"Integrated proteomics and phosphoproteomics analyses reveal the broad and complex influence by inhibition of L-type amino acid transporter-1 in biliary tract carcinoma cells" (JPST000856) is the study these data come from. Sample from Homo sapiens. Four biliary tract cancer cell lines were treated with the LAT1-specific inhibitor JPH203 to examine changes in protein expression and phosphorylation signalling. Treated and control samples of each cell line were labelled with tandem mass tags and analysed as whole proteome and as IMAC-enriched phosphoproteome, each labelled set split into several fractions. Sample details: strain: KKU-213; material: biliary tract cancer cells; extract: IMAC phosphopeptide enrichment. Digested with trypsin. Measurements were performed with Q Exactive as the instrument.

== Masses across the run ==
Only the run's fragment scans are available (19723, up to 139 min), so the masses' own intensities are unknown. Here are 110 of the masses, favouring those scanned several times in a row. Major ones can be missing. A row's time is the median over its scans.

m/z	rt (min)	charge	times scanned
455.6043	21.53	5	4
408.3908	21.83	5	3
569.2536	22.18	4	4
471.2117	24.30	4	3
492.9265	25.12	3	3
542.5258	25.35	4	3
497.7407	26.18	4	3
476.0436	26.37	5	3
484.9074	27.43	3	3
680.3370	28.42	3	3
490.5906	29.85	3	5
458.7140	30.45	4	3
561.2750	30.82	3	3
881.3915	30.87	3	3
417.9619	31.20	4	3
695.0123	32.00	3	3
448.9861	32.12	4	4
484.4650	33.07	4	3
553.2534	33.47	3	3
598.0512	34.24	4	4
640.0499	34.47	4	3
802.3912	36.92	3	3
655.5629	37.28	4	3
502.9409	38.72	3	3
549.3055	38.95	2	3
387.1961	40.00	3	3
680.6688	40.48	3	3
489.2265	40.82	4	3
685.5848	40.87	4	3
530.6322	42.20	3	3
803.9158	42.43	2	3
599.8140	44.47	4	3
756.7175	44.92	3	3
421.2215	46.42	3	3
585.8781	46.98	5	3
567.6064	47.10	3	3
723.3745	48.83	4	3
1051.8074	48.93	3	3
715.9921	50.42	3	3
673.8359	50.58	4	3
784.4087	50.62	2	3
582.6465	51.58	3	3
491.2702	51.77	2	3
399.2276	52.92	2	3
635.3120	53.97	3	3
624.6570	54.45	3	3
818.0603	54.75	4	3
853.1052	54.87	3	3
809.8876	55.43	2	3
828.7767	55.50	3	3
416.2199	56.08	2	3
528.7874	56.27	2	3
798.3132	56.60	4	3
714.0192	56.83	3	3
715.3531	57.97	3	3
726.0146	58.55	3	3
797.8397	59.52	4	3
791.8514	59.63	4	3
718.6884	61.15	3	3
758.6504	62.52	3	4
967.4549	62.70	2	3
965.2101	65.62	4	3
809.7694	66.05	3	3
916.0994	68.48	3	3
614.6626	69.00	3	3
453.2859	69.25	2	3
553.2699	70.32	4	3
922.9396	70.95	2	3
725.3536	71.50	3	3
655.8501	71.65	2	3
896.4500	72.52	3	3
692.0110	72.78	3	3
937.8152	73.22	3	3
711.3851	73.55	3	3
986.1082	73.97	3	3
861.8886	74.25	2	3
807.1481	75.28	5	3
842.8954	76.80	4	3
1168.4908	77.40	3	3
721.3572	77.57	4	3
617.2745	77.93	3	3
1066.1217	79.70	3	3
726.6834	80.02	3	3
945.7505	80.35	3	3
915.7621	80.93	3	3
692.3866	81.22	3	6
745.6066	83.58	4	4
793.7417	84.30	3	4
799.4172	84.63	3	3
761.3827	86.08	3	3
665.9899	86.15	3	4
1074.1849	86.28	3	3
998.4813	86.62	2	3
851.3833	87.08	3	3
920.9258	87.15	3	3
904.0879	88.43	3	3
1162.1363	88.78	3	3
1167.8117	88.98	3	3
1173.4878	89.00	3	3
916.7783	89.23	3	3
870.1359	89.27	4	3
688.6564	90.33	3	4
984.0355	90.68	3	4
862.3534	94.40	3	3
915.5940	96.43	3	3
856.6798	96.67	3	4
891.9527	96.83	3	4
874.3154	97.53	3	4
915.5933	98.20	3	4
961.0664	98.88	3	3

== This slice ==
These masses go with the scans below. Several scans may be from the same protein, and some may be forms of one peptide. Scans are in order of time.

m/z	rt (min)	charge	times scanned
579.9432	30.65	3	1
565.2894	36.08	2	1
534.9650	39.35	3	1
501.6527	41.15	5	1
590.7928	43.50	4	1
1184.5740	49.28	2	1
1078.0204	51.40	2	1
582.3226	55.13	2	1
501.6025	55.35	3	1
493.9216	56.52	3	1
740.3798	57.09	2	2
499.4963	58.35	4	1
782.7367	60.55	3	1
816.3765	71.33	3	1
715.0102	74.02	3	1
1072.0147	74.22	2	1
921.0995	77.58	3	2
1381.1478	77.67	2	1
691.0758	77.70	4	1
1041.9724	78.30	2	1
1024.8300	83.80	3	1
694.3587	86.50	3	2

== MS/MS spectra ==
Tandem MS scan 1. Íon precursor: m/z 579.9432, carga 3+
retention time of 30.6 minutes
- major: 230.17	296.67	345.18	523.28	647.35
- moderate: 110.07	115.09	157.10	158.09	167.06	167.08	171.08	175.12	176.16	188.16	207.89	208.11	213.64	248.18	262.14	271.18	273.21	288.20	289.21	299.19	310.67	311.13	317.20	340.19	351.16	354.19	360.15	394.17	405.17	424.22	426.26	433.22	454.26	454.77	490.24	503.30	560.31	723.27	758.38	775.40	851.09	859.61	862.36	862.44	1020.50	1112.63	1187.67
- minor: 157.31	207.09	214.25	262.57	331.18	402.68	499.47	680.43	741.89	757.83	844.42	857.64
Interpreted peaks: 230.17 -> whole tag, 523.28 -> b3-H3PO4, 647.35 -> y6, 175.12 -> y1, 317.20 -> b1, 110.07 -> imm(H), 262.14 -> b3-H3PO4^2+, 862.44 -> y8, 454.26 -> b2, 560.31 -> y5, 158.09 -> y1-NH3, 311.13 -> b3^2+, 289.21 -> a1, 310.67 -> b4-H3PO4^2+, 775.40 -> y7, 354.19 -> b5-H3PO4^2+, 433.22 -> b7-H3PO4^2+, 288.20 -> y2, 271.18 -> y2-NH3, 360.15 -> int SQSG, 426.26 -> a2, 758.38 -> y7-NH3, 503.30 -> y4, 1020.50 -> y10, 394.17 -> b5-H2O^2+, 844.42 -> y8-H2O
First choice: (+229.16)-SHS(+79.97)PSASQSGSQLR
Certainty: 0.99
Source protein: LIM domain only protein 7 (LMO7, Q8WWI1)

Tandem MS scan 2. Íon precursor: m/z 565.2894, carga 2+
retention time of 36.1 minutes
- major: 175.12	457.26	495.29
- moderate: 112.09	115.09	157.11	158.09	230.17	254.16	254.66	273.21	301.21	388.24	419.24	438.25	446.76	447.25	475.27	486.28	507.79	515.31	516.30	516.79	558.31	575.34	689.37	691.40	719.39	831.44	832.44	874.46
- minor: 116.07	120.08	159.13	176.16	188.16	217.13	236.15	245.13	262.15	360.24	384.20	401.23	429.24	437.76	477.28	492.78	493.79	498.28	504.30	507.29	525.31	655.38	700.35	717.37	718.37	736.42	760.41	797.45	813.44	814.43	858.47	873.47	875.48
Interpreted peaks: 175.12 -> y1, 457.26 -> b3-H3PO4, 230.17 -> whole tag, 301.21 -> b1, 516.30 -> prec-H3PO4^2+, 273.21 -> a1, 388.24 -> b2, 112.09 -> imm(R-NH3), 558.31 -> y4-NH3, 575.34 -> y4, 158.09 -> y1-NH3, 157.11 -> y1-H2O, 429.24 -> b6-H3PO4^2+, 401.23 -> int PFR, 120.08 -> imm(F), 360.24 -> a2
First choice: (+229.16)-ASS(+79.97)PFRR
Certainty: 0.55
Source protein: Nucleolar and coiled-body phosphoprotein 1 (NOLC1, Q14978), if the peptide is right

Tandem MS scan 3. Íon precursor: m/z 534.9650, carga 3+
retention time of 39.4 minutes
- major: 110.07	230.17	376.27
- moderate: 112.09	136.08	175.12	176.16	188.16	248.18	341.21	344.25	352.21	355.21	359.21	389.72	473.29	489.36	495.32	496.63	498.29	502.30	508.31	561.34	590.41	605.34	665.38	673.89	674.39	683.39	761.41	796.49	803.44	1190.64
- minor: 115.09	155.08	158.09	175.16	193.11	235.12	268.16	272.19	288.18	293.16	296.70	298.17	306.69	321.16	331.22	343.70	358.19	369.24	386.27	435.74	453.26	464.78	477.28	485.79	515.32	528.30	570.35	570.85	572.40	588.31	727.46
Interpreted peaks: 230.17 -> whole tag, 110.07 -> imm(H), 376.27 -> y1, 498.29 -> b2-NH3, 502.30 -> prec-H3PO4^3+, 590.41 -> y3, 389.72 -> b5-H3PO4^2+, 489.36 -> y2, 796.49 -> y5-H3PO4, 355.21 -> b4^2+, 112.09 -> imm(R-NH3), 359.21 -> b1, 727.46 -> y4, 515.32 -> b2, 306.69 -> b3^2+, 572.40 -> y3-H2O, 331.22 -> a1, 298.17 -> b3-NH3^2+
First choice: (+229.16)-ERPPS(+79.97)HTLK(+229.16)
Certainty: 0.99
Source protein: Autism susceptibility gene 2 protein (AUTS2, Q8WXX7)

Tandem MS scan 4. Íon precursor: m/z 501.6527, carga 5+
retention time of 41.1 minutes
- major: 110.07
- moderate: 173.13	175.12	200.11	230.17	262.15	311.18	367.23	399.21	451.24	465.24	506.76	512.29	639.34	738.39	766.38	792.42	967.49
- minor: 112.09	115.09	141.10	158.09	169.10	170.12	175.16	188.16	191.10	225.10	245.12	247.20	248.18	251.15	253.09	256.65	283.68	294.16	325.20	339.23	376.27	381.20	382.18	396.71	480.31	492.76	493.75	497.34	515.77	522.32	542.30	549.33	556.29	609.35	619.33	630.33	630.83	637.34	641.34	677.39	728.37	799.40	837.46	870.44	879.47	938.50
Interpreted peaks: 110.07 -> imm(H), 262.15 -> y2, 399.21 -> y3, 792.42 -> b5-H3PO4, 230.17 -> whole tag, 639.34 -> y12^2+, 367.23 -> b1, 175.12 -> y1, 200.11 -> y3^2+, 465.24 -> b6-H3PO4^2+, 967.49 -> y9, 512.29 -> y4, 311.18 -> int PGR, 396.71 -> b5-H3PO4^2+, 225.10 -> int HS, 515.77 -> b7-H3PO4^2+, 339.23 -> a1, 112.09 -> imm(R-NH3), 382.18 -> y3-NH3, 480.31 -> b2, 630.83 -> y12-NH3^2+, 251.15 -> int LH, 799.40 -> y7, 158.09 -> y1-NH3, 253.09 -> int DH, 245.12 -> y2-NH3, 630.33 -> y12-H2O^2+, 256.65 -> y4^2+, 169.10 -> int PA, 549.33 -> b3-H3PO4, 728.37 -> y6, 677.39 -> b4-H3PO4, 870.44 -> y8, 191.10 -> y3-H2O^2+, 641.34 -> y5, 141.10 -> int PA-CO, 381.20 -> y3-H2O
First choice: (+229.16)-HLS(+79.97)QDHTVPGRPAASELHSR
Certainty: 0.98
Source protein: Histone-lysine N-methyltransferase, H3 lysine-79 specific (DOT1L, Q8TEK3)

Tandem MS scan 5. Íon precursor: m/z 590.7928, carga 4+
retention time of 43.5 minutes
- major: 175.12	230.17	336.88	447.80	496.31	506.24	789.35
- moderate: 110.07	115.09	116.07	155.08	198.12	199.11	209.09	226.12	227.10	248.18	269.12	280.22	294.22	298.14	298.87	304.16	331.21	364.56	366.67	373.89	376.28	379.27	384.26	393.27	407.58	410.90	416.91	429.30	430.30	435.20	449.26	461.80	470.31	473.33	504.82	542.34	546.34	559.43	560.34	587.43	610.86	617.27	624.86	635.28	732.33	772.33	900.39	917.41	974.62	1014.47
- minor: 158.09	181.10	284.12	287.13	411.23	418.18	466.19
Interpreted peaks: 789.35 -> y7, 496.31 -> b5-H3PO4^2+, 230.17 -> whole tag, 506.24 -> y4, 175.12 -> y1, 732.33 -> y6, 110.07 -> imm(H), 560.34 -> b6-H3PO4^2+, 393.27 -> b3^2+, 624.86 -> b7-H3PO4^2+, 587.43 -> b1, 635.28 -> y5, 461.80 -> b4^2+, 1014.47 -> y9, 900.39 -> y8-NH3, 227.10 -> int EP, 226.12 -> int PQ, 617.27 -> y5-H2O, 298.14 -> int PEA, 294.22 -> b1^2+, 155.08 -> int GP, 435.20 -> y3, 199.11 -> int PT, 917.41 -> y8, 198.12 -> int PQ-CO, 772.33 -> y7-NH3, 366.67 -> y6^2+, 304.16 -> y2, 384.26 -> b3-H2O^2+, 559.43 -> a1, 209.09 -> int EP-H2O, 287.13 -> y2-NH3, 418.18 -> y3-NH3, 284.12 -> int GPE, 181.10 -> int PT-H2O, 158.09 -> y1-NH3
First choice: (+229.16)-K(+229.16)PTHS(+79.97)QEPQGPEAMER
Certainty: 0.95
Source protein: DNA-directed RNA polymerase I subunit RPA1 (POLR1A, O95602)

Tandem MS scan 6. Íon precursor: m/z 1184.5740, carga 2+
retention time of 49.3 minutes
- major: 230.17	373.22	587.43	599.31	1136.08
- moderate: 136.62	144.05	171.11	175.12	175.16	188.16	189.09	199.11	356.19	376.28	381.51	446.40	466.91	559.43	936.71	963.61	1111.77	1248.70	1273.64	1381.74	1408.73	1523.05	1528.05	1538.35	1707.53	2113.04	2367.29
Interpreted peaks: 230.17 -> whole tag, 599.31 -> y5, 373.22 -> y3, 587.43 -> b1, 175.12 -> y1, 356.19 -> y3-NH3, 559.43 -> a1, 1408.73 -> b7, 1248.70 -> b6, 199.11 -> int PT, 171.11 -> int PT-CO
First choice: (+229.16)-K(+229.16)FQEQEC(+57.02)PPS(+79.97)PEPTR
Certainty: 0.90
Source protein: Ras-related protein R-Ras2 (RRAS2, P62070)

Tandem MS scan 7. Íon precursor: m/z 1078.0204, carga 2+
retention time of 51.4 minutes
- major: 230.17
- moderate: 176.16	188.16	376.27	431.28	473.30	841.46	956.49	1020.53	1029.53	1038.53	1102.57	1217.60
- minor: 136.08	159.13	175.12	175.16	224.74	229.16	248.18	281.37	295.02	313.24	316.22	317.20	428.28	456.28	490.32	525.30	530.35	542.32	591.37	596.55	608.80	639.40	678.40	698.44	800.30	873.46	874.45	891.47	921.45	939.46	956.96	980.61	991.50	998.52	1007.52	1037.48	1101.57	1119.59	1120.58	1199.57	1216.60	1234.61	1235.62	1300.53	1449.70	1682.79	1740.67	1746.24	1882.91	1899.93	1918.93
Interpreted peaks: 230.17 -> whole tag, 841.46 -> y5, 376.27 -> y1, 956.49 -> y6, 473.30 -> b2, 591.37 -> y3, 542.32 -> b3-H3PO4, 1101.57 -> b8-H3PO4, 490.32 -> y2, 678.40 -> y4, 1216.60 -> b9-H3PO4, 317.20 -> b1, 456.28 -> b2-NH3, 136.08 -> imm(Y), 873.46 -> b6-H3PO4, 608.80 -> b9-H3PO4^2+, 939.46 -> y6-NH3
First choice: (+229.16)-SRS(+79.97)TTELDDYSTNK(+229.16)
Certainty: 0.65
Next best: (+229.16)-SRSTT(+79.97)ELDDYSTNK(+229.16) [0.15]; (+229.16)-SRST(+79.97)TELDDYSTNK(+229.16) [0.15]
Too few site-determining ions to place the modification firmly.
Source protein: LIM domain only protein 7 (LMO7, Q8WWI1)

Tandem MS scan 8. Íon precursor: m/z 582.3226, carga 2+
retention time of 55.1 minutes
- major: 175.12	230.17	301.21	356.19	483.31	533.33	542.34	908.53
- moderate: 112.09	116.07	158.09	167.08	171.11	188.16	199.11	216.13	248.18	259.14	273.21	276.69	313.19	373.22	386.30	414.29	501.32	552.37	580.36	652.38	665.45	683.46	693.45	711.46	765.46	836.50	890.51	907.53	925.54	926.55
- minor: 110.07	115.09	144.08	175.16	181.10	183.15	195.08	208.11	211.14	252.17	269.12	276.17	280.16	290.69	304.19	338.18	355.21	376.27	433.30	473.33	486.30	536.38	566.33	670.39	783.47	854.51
Interpreted peaks: 483.31 -> b3-H3PO4, 230.17 -> whole tag, 356.19 -> y3-NH3, 533.33 -> prec-H3PO4^2+, 301.21 -> b1, 175.12 -> y1, 373.22 -> y3, 580.36 -> b4-H3PO4, 273.21 -> a1, 414.29 -> b2, 693.45 -> b5-H3PO4, 199.11 -> int PT, 259.14 -> y2-NH3, 171.11 -> int PT-CO, 158.09 -> y1-NH3, 386.30 -> a2, 765.46 -> y7-H3PO4, 652.38 -> y6-H3PO4, 112.09 -> imm(R-NH3), 181.10 -> int PT-H2O, 566.33 -> y5-NH3, 183.15 -> int PL-CO, 355.21 -> y3-H2O, 211.14 -> int PL, 276.17 -> y2, 486.30 -> y4
First choice: (+229.16)-ALS(+79.97)PLPTR
Certainty: 0.99
Source protein: Pleckstrin homology-like domain family B member 1 (PHLDB1, Q86UU1)

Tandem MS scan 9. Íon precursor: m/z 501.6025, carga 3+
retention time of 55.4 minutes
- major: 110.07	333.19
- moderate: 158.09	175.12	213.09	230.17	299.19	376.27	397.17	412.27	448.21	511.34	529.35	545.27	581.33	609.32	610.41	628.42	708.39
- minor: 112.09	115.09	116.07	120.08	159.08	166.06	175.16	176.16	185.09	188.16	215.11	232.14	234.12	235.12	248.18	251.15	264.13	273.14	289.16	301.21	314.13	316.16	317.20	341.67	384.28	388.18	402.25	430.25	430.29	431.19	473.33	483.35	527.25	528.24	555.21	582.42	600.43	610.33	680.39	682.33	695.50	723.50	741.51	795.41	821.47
Interpreted peaks: 110.07 -> imm(H), 333.19 -> y3, 545.27 -> y5, 412.27 -> b2-H3PO4, 230.17 -> whole tag, 609.32 -> b3, 511.34 -> b3-H3PO4, 610.41 -> b4-H3PO4, 708.39 -> b4, 175.12 -> y1, 448.21 -> y4, 397.17 -> b1, 581.33 -> a3, 158.09 -> y1-NH3, 213.09 -> int PD, 680.39 -> a4, 682.33 -> y6, 528.24 -> y5-NH3, 431.19 -> y4-NH3, 215.11 -> y2-NH3, 235.12 -> int HP, 723.50 -> b5-H3PO4, 314.13 -> int PDT, 316.16 -> y3-NH3, 273.14 -> y5^2+, 185.09 -> int PD-CO, 112.09 -> imm(R-NH3), 795.41 -> y7, 159.08 -> int TG, 341.67 -> y6^2+, 821.47 -> b5, 527.25 -> y5-H2O, 251.15 -> int IH, 232.14 -> y2
First choice: (+229.16)-S(+79.97)IVVIHPDTGR
Certainty: 0.99
Source protein: Periplakin (PPL, O60437)

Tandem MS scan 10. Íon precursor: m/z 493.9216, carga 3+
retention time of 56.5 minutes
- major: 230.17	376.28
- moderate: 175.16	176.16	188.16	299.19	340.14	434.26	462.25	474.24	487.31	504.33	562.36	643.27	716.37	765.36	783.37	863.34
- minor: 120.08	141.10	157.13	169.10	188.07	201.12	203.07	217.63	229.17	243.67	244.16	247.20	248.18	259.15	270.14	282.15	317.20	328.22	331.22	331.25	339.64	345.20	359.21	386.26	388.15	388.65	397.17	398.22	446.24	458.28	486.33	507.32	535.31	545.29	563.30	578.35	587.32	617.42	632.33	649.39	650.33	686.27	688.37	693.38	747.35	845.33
Interpreted peaks: 376.28 -> y1, 230.17 -> whole tag, 504.33 -> y2, 487.31 -> y2-NH3, 462.25 -> b2-H3PO4, 765.36 -> b5-H3PO4, 643.27 -> b3-H2O, 863.34 -> b5, 563.30 -> b3-H3PO4, 397.17 -> b1, 486.33 -> y2-H2O, 244.16 -> y2-NH3^2+, 617.42 -> y3, 203.07 -> int SD, 845.33 -> b5-H2O, 650.33 -> b4-H3PO4
First choice: (+229.16)-S(+79.97)YTSDLQK(+229.16)
Certainty: 0.98
Source protein: LIM domain only protein 7 (LMO7, Q8WWI1)

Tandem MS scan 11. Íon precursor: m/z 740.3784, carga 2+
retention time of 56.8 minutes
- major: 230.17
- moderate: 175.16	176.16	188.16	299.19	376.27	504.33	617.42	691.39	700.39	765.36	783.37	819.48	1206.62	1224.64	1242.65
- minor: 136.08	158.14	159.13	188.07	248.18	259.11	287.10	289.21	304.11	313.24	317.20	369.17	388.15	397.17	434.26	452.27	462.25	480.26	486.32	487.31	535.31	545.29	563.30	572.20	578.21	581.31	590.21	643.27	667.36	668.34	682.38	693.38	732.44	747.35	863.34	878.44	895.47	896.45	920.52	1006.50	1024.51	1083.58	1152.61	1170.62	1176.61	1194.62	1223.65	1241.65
The same neutral mass as scan 10, in a different charge state and at about the same time. Shared peaks include scan 10's b1, b5, y1, y2 and y3.
Interpreted peaks: 230.17 -> whole tag, 376.27 -> y1, 617.42 -> y3, 765.36 -> b5-H3PO4, 504.33 -> y2, 691.39 -> prec-H3PO4^2+, 819.48 -> y5, 920.52 -> y6, 462.25 -> b2-H3PO4, 732.44 -> y4, 397.17 -> b1, 487.31 -> y2-NH3, 1083.58 -> y7, 563.30 -> b3-H3PO4, 863.34 -> b5, 1006.50 -> b7-H3PO4, 878.44 -> b6-H3PO4, 369.17 -> a1, 304.11 -> int TSD, 643.27 -> b3-H2O, 136.08 -> imm(Y), 486.32 -> y2-H2O
First choice: (+229.16)-S(+79.97)YTSDLQK(+229.16)
Certainty: 0.99
Source protein: LIM domain only protein 7 (LMO7, Q8WWI1)

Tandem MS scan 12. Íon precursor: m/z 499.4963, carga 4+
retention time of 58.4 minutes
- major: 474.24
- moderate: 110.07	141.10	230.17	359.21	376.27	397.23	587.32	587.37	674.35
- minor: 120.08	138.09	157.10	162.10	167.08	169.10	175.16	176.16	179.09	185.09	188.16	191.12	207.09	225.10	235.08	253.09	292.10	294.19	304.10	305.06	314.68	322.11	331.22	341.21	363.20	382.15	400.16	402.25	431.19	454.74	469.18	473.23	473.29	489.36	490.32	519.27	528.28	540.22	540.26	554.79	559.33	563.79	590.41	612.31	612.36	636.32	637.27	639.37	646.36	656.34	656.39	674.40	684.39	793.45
Interpreted peaks: 474.24 -> b2, 587.37 -> y3, 230.17 -> whole tag, 587.32 -> b3, 110.07 -> imm(H), 397.23 -> y5-H3PO4^2+, 376.27 -> y1, 674.35 -> b4, 359.21 -> b1, 141.10 -> int PA-CO, 169.10 -> int PA, 656.34 -> b4-H2O, 253.09 -> int DH, 490.32 -> y2, 563.79 -> y8-H3PO4^2+, 656.39 -> y4-H3PO4, 120.08 -> imm(F), 559.33 -> a3, 646.36 -> a4, 431.19 -> int PAFD, 331.22 -> a1, 225.10 -> int DH-CO, 528.28 -> y7-H3PO4^2+, 793.45 -> y5-H3PO4, 473.29 -> y2-NH3, 400.16 -> int FDH, 454.74 -> y6-H3PO4^2+, 167.08 -> int SP-H2O, 294.19 -> y3^2+, 305.06 -> int HS(+79.97), 157.10 -> int SP-CO, 185.09 -> int SP
First choice: (+229.16)-EDLSPAFDHS(+79.97)PNK(+229.16)
Certainty: 0.99
Source protein: Tyrosine-protein phosphatase non-receptor type 2 (PTPN2, P17706)

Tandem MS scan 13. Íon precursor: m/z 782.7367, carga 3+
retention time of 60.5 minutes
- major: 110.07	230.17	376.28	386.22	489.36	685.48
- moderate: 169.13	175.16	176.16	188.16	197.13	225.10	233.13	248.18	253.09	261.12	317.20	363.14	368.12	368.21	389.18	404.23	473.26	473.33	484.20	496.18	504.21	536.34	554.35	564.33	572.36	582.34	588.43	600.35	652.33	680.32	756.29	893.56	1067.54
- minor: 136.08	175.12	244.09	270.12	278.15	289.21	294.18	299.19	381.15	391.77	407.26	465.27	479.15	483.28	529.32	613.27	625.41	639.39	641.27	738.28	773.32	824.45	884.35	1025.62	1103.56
Interpreted peaks: 230.17 -> whole tag, 386.22 -> b2-H3PO4, 110.07 -> imm(H), 489.36 -> y2, 685.48 -> y4, 376.28 -> y1, 680.32 -> b4, 253.09 -> int DH, 652.33 -> a4, 582.34 -> b4-H3PO4, 893.56 -> y6-NH3, 504.21 -> int PYQD, 756.29 -> int PYQDHD, 484.20 -> b2, 169.13 -> int PV-CO, 317.20 -> b1, 588.43 -> y3, 233.13 -> int PY-CO, 368.12 -> int DHD, 197.13 -> int PV, 389.18 -> int PYQ, 261.12 -> int PY, 225.10 -> int DH-CO, 496.18 -> int QDHD, 381.15 -> int QDH, 483.28 -> b3-H3PO4, 294.18 -> int PVP, 289.21 -> a1, 641.27 -> int PYQDH, 391.77 -> y5^2+, 136.08 -> imm(Y), 407.26 -> int PPVL, 244.09 -> int QD, 1025.62 -> y7
First choice: (+229.16)-SS(+79.97)PVPYQDHDQPPVLK(+229.16) at M+1
Certainty: 0.98
Source protein: Histone-lysine N-methyltransferase, H3 lysine-79 specific (DOT1L, Q8TEK3)

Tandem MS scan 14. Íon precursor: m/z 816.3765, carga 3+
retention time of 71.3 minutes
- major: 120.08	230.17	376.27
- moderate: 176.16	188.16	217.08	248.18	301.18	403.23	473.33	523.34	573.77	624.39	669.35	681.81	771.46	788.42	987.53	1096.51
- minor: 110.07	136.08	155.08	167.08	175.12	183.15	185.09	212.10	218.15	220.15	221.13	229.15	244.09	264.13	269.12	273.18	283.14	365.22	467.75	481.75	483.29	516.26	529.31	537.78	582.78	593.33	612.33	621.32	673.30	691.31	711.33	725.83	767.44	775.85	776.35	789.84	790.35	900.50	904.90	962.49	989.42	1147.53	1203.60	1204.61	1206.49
Interpreted peaks: 230.17 -> whole tag, 120.08 -> imm(F), 376.27 -> y1, 624.39 -> y3, 523.34 -> y2, 573.77 -> b9-H3PO4^2+, 681.81 -> b11-H3PO4^2+, 771.46 -> y4, 669.35 -> b5-NH3, 987.53 -> y6, 217.08 -> int DT, 790.35 -> b13-H3PO4^2+ M+1, 483.29 -> b3-NH3, 481.75 -> b7^2+, 962.49 -> b7, 516.26 -> b8-H3PO4^2+, 612.33 -> b4-NH3, 900.50 -> y5, 1204.61 -> y8 M+1, 1203.60 -> y8, 789.84 -> b13-H3PO4^2+
First choice: (+229.16)-GGREGFES(+79.97)DTDSEFTFK(+229.16)
Certainty: 0.98
Source protein: LIM domain only protein 7 (LMO7, Q8WWI1)

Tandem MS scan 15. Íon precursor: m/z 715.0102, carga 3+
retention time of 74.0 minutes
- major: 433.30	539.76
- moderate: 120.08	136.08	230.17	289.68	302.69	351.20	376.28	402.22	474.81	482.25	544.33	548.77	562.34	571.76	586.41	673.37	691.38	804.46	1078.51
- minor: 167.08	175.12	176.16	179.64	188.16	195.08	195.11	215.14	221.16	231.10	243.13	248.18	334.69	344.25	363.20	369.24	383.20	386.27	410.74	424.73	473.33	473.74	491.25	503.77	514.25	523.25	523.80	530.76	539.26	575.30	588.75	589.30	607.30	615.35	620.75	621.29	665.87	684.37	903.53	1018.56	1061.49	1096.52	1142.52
Interpreted peaks: 433.30 -> y2, 230.17 -> whole tag, 691.38 -> y4, 562.34 -> y3, 571.76 -> b7-H3PO4^2+, 376.28 -> y1, 804.46 -> y5, 673.37 -> y4-H2O, 136.08 -> imm(Y), 120.08 -> imm(F), 544.33 -> y3-H2O, 383.20 -> b4-H3PO4^2+, 621.29 -> b8-H3PO4^2+, 386.27 -> b1, 1018.56 -> y7, 903.53 -> y6, 514.25 -> b6-H3PO4^2+, 1142.52 -> b7-H3PO4, 620.75 -> b7^2+
First choice: (+229.16)-RM(+15.99)YS(+79.97)FDDVLEEGK(+229.16)
Certainty: 0.99
Source protein: LIM domain only protein 7 (LMO7, Q8WWI1)

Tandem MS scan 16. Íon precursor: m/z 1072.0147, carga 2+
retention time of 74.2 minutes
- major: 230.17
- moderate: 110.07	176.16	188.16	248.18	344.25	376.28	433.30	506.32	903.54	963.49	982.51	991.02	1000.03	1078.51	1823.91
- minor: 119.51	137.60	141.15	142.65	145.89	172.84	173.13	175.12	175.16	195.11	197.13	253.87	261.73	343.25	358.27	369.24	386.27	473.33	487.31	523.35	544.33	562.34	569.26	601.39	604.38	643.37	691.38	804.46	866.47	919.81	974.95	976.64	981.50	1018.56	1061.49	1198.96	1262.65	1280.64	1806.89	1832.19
Same neutral mass as scan 15, in a different charge state and at about the same time. Recurring here: scan 15's b1, y1, y2, y3, y4, y5, y6 and y7.
Interpreted peaks: 230.17 -> whole tag, 433.30 -> y2, 376.28 -> y1, 903.54 -> y6, 1018.56 -> y7, 386.27 -> b1, 804.46 -> y5, 562.34 -> y3, 691.38 -> y4, 1262.65 -> y9-H2O, 358.27 -> a1, 1280.64 -> y9, 544.33 -> y3-H2O
First choice: (+229.16)-RM(+15.99)YS(+79.97)FDDVLEEGK(+229.16)
Certainty: 0.85
Next best: (+229.16)-RM(+15.99)Y(+79.97)SFDDVLEEGK(+229.16) [0.15]
Too few site-determining ions to place the modification firmly.
Source protein: LIM domain only protein 7 (LMO7, Q8WWI1)

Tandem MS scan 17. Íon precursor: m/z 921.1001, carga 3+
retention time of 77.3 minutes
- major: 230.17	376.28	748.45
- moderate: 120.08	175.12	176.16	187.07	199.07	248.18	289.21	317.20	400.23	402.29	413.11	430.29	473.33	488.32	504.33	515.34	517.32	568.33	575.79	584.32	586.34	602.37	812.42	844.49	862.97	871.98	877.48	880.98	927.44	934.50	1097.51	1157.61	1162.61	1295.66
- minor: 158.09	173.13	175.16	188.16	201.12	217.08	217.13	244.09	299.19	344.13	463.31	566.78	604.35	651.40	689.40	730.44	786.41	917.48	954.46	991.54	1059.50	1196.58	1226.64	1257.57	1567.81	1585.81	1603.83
Interpreted peaks: 230.17 -> whole tag, 175.12 -> y1, 1162.61 -> b10, 602.37 -> b4, 934.50 -> b8, 400.23 -> y3, 877.48 -> b7, 515.34 -> b3, 158.09 -> y1-NH3, 1257.57 -> y12-H3PO4, 954.46 -> y9-H2O, 1059.50 -> y10, 786.41 -> y7, 689.40 -> b5
First choice: (+229.16)-ATLSSTSGLDLMS(+79.97)ESGEGEISPQR
Certainty: 0.50
Next best: (+229.16)-ATLSSTSGLDLMSESGEGEIS(+79.97)PQR [0.25]; (+229.16)-ATLSSTSGLDLMSES(+79.97)GEGEISPQR [0.15]
Too few site-determining ions to place the modification firmly.
Source protein: LIM domain only protein 7 (LMO7, Q8WWI1)

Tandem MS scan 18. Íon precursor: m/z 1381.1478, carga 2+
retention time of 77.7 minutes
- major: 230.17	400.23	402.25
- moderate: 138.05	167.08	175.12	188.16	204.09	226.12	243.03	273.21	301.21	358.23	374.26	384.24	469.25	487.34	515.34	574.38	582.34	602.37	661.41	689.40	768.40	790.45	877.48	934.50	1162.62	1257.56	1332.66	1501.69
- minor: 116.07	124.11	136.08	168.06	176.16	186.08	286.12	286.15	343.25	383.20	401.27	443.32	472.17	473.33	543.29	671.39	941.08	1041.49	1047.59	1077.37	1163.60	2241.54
Interpreted peaks: 230.17 -> whole tag, 402.25 -> b2, 400.23 -> y3, 301.21 -> b1, 515.34 -> b3, 602.37 -> b4, 273.21 -> a1, 175.12 -> y1, 1162.62 -> b10, 374.26 -> a2, 689.40 -> b5, 768.40 -> y7-H3PO4, 582.34 -> y5-H3PO4, 934.50 -> b8, 1257.56 -> y12-H3PO4, 790.45 -> b6, 574.38 -> a4, 469.25 -> y4-H3PO4, 1501.69 -> y14-H3PO4, 226.12 -> int PQ, 661.41 -> a5, 384.24 -> b2-H2O, 877.48 -> b7, 487.34 -> a3, 383.20 -> y3-NH3, 286.15 -> y2-NH3, 1047.59 -> b9, 1041.49 -> y10-H3PO4, 671.39 -> b5-H2O
First choice: (+229.16)-ATLSSTSGLDLMSESGEGEIS(+79.97)PQR
Certainty: 0.99
Source protein: LIM domain only protein 7 (LMO7, Q8WWI1)

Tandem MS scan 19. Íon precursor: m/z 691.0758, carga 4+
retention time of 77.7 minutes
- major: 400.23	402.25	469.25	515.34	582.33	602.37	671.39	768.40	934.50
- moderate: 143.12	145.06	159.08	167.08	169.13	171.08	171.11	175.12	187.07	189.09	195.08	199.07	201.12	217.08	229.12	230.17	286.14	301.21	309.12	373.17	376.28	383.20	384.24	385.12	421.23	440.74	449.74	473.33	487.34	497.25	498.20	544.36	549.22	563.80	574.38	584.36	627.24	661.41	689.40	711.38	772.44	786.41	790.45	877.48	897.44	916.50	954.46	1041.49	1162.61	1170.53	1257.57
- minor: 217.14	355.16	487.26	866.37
Same neutral mass as scan 18, at another charge and at about the same time. The peaks in common include that scan's b4, b5, b6, b7, b8, b10, y1 and y3.
Interpreted peaks: 602.37 -> b4, 768.40 -> y7-H3PO4, 582.33 -> y5-H3PO4, 400.23 -> y3, 515.34 -> b3, 402.25 -> b2, 671.39 -> b5-H2O, 469.25 -> y4-H3PO4, 934.50 -> b8, 689.40 -> b5, 1162.61 -> b10, 175.12 -> y1, 1041.49 -> y10-H3PO4, 954.46 -> y9-H3PO4, 230.17 -> whole tag, 584.36 -> b4-H2O, 301.21 -> b1, 187.07 -> int GE, 229.12 -> int LD, 201.12 -> int LS, 171.08 -> int ST-H2O, 1257.57 -> y12-H3PO4, 790.45 -> b6, 772.44 -> b6-H2O, 373.17 -> int SGLD, 286.14 -> int GLD, 711.38 -> y6-H3PO4, 487.34 -> a3, 143.12 -> int GL-CO, 217.08 -> int SE, 916.50 -> b8-H2O, 661.41 -> a5, 145.06 -> int SG, 897.44 -> y8-H3PO4, 189.09 -> int ST, 877.48 -> b7, 199.07 -> int SE-H2O, 171.11 -> int GL, 549.22 -> y4-H2O, 1170.53 -> y11-H3PO4, 159.08 -> int GE-CO, 384.24 -> b2-H2O, 383.20 -> y3-NH3, 574.38 -> a4, 866.37 -> y7
First choice: (+229.16)-ATLSSTSGLDLMSESGEGEIS(+79.97)PQR
Certainty: 0.99
Source protein: LIM domain only protein 7 (LMO7, Q8WWI1)

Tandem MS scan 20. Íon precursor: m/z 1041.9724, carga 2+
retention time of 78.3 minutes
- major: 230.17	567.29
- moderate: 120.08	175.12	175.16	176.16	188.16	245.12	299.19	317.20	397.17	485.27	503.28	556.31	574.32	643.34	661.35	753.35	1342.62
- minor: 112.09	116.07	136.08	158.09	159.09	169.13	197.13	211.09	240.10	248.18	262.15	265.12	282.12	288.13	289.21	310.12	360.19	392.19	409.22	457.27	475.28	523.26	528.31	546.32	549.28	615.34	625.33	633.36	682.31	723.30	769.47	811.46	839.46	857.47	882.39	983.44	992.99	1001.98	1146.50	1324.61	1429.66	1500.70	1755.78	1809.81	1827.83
Interpreted peaks: 567.29 -> y5, 230.17 -> whole tag, 643.34 -> b4-H3PO4, 1342.62 -> y12, 485.27 -> b2-H3PO4, 175.12 -> y1, 120.08 -> imm(F), 753.35 -> y7, 397.17 -> b1, 245.12 -> y2-NH3, 556.31 -> b3-H3PO4, 1146.50 -> y10, 1429.66 -> y13, 549.28 -> y5-H2O, 169.13 -> int PV-CO, 197.13 -> int PV, 723.30 -> b4-H2O, 392.19 -> y3-NH3, 158.09 -> y1-NH3, 983.44 -> y9, 839.46 -> b6-H3PO4, 136.08 -> imm(Y), 112.09 -> imm(R-NH3), 992.99 -> prec-H3PO4^2+, 1500.70 -> y14, 360.19 -> int PVY, 682.31 -> y6, 882.39 -> y8, 262.15 -> y2, 159.09 -> imm(W), 265.12 -> int YT, 409.22 -> y3, 1324.61 -> y12-H2O
First choice: (+229.16)-S(+79.97)WASPVYTEADGTFSR
Certainty: 0.85
Next best: (+229.16)-SWAS(+79.97)PVYTEADGTFSR [0.15]
Too few site-determining ions to place the modification firmly.
Source protein: a variant or close relative of LIM domain only protein 7 (LMO7, Q8WWI1)

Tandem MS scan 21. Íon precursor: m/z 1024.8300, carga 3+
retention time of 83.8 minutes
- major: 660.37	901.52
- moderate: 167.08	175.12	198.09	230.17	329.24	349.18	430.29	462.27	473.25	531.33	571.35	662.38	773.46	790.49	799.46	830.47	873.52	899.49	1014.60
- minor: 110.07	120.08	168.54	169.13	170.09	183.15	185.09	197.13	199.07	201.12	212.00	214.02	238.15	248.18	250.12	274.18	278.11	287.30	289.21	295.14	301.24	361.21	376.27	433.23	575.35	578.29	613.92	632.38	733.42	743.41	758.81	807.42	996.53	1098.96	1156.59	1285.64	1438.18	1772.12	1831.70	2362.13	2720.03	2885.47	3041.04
Interpreted peaks: 660.37 -> b4, 901.52 -> b6, 230.17 -> whole tag, 830.47 -> y8, 773.46 -> b5, 175.12 -> y1, 662.38 -> y6, 1014.60 -> b7, 462.27 -> y4, 329.24 -> b1, 873.52 -> a6, 167.08 -> int PS-H2O, 430.29 -> b2, 899.49 -> y9-H3PO4, 531.33 -> b3, 197.13 -> int PV, 1285.64 -> y12-H3PO4, 169.13 -> int PV-CO, 575.35 -> y5, 1156.59 -> y11-H3PO4, 733.42 -> y7, 185.09 -> int PS, 201.12 -> int SL, 632.38 -> a4, 301.24 -> a1
First choice: (+229.16)-VTTEIQLPSQS(+79.97)PVEEQS(+79.97)PASLSSLR
Certainty: 0.70
Next best: (+229.16)-VTTEIQLPS(+79.97)QSPVEEQS(+79.97)PASLSSLR [0.30]
Too few site-determining ions to place the modification firmly.
Source protein: LIM domain only protein 7 (LMO7, Q8WWI1)

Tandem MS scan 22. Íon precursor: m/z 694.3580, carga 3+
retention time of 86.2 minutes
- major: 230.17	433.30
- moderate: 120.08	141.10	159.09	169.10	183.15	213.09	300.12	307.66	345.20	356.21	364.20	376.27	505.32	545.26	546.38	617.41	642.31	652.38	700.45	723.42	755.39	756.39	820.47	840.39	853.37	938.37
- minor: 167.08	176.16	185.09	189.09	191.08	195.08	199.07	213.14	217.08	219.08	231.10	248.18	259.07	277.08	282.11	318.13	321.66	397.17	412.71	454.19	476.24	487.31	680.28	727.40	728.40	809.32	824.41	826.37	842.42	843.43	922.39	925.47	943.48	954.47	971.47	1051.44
Interpreted peaks: 230.17 -> whole tag, 376.27 -> y1, 356.21 -> b2-H3PO4, 505.32 -> y2, 820.47 -> y5, 652.38 -> y3, 723.42 -> y4, 938.37 -> b6, 120.08 -> imm(F), 840.39 -> b6-H3PO4, 454.19 -> b2, 1051.44 -> b7, 680.28 -> b4, 809.32 -> b5, 487.31 -> y2-H2O
First choice: (+229.16)-GS(+79.97)PEEELPLPAFEK(+229.16)
Certainty: 0.99
Source protein: Tight junction-associated protein 1 (TJAP1, Q5JTD0)

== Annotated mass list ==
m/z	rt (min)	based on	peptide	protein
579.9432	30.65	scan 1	(+229.16)-SHS(+79.97)PSASQSGSQLR	LMO7
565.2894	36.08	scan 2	(+229.16)-ASS(+79.97)PFRR (uncertain)	NOLC1, if the peptide is right
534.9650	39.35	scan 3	(+229.16)-ERPPS(+79.97)HTLK(+229.16)	AUTS2
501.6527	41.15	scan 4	(+229.16)-HLS(+79.97)QDHTVPGRPAASELHSR	DOT1L
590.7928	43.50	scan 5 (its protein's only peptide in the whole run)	(+229.16)-K(+229.16)PTHS(+79.97)QEPQGPEAMER	POLR1A (rests on one peptide)
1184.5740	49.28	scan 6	(+229.16)-K(+229.16)FQEQEC(+57.02)PPS(+79.97)PEPTR	RRAS2
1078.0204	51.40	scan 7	(+229.16)-SRS(+79.97)TTELDDYSTNK(+229.16) (site uncertain)	LMO7
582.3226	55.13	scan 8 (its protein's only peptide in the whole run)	(+229.16)-ALS(+79.97)PLPTR	PHLDB1 (rests on one peptide)
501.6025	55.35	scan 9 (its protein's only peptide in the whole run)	(+229.16)-S(+79.97)IVVIHPDTGR	PPL (rests on one peptide)
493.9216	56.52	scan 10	(+229.16)-S(+79.97)YTSDLQK(+229.16)	LMO7
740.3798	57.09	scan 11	(+229.16)-S(+79.97)YTSDLQK(+229.16)	LMO7
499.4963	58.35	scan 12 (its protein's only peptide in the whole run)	(+229.16)-EDLSPAFDHS(+79.97)PNK(+229.16)	PTPN2 (rests on one peptide)
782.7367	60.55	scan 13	(+229.16)-SS(+79.97)PVPYQDHDQPPVLK(+229.16) at M+1	DOT1L
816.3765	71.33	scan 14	(+229.16)-GGREGFES(+79.97)DTDSEFTFK(+229.16)	LMO7
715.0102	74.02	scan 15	(+229.16)-RM(+15.99)YS(+79.97)FDDVLEEGK(+229.16)	LMO7
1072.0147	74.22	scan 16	(+229.16)-RM(+15.99)YS(+79.97)FDDVLEEGK(+229.16) (site uncertain)	LMO7
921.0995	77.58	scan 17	(+229.16)-ATLSSTSGLDLMS(+79.97)ESGEGEISPQR (site uncertain)	LMO7
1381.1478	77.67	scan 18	(+229.16)-ATLSSTSGLDLMSESGEGEIS(+79.97)PQR	LMO7
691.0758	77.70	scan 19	(+229.16)-ATLSSTSGLDLMSESGEGEIS(+79.97)PQR	LMO7
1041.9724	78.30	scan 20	(+229.16)-S(+79.97)WASPVYTEADGTFSR (site uncertain)	a variant or close relative of LMO7
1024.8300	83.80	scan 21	(+229.16)-VTTEIQLPSQS(+79.97)PVEEQS(+79.97)PASLSSLR (site uncertain)	LMO7
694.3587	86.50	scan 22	(+229.16)-GS(+79.97)PEEELPLPAFEK(+229.16)	TJAP1

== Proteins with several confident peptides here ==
- Scans 1, 7, 10, 11, 14, 15, 16, 17, 18, 19, 20 and 21: 8 peptides of LIM domain only protein 7 (LMO7, Q8WWI1) or of its close relatives.
- Scans 4 and 13: 2 peptides of Histone-lysine N-methyltransferase, H3 lysine-79 specific (DOT1L, Q8TEK3). These scans cover residues 784-803 and 1152-1167 of its 1537 residues.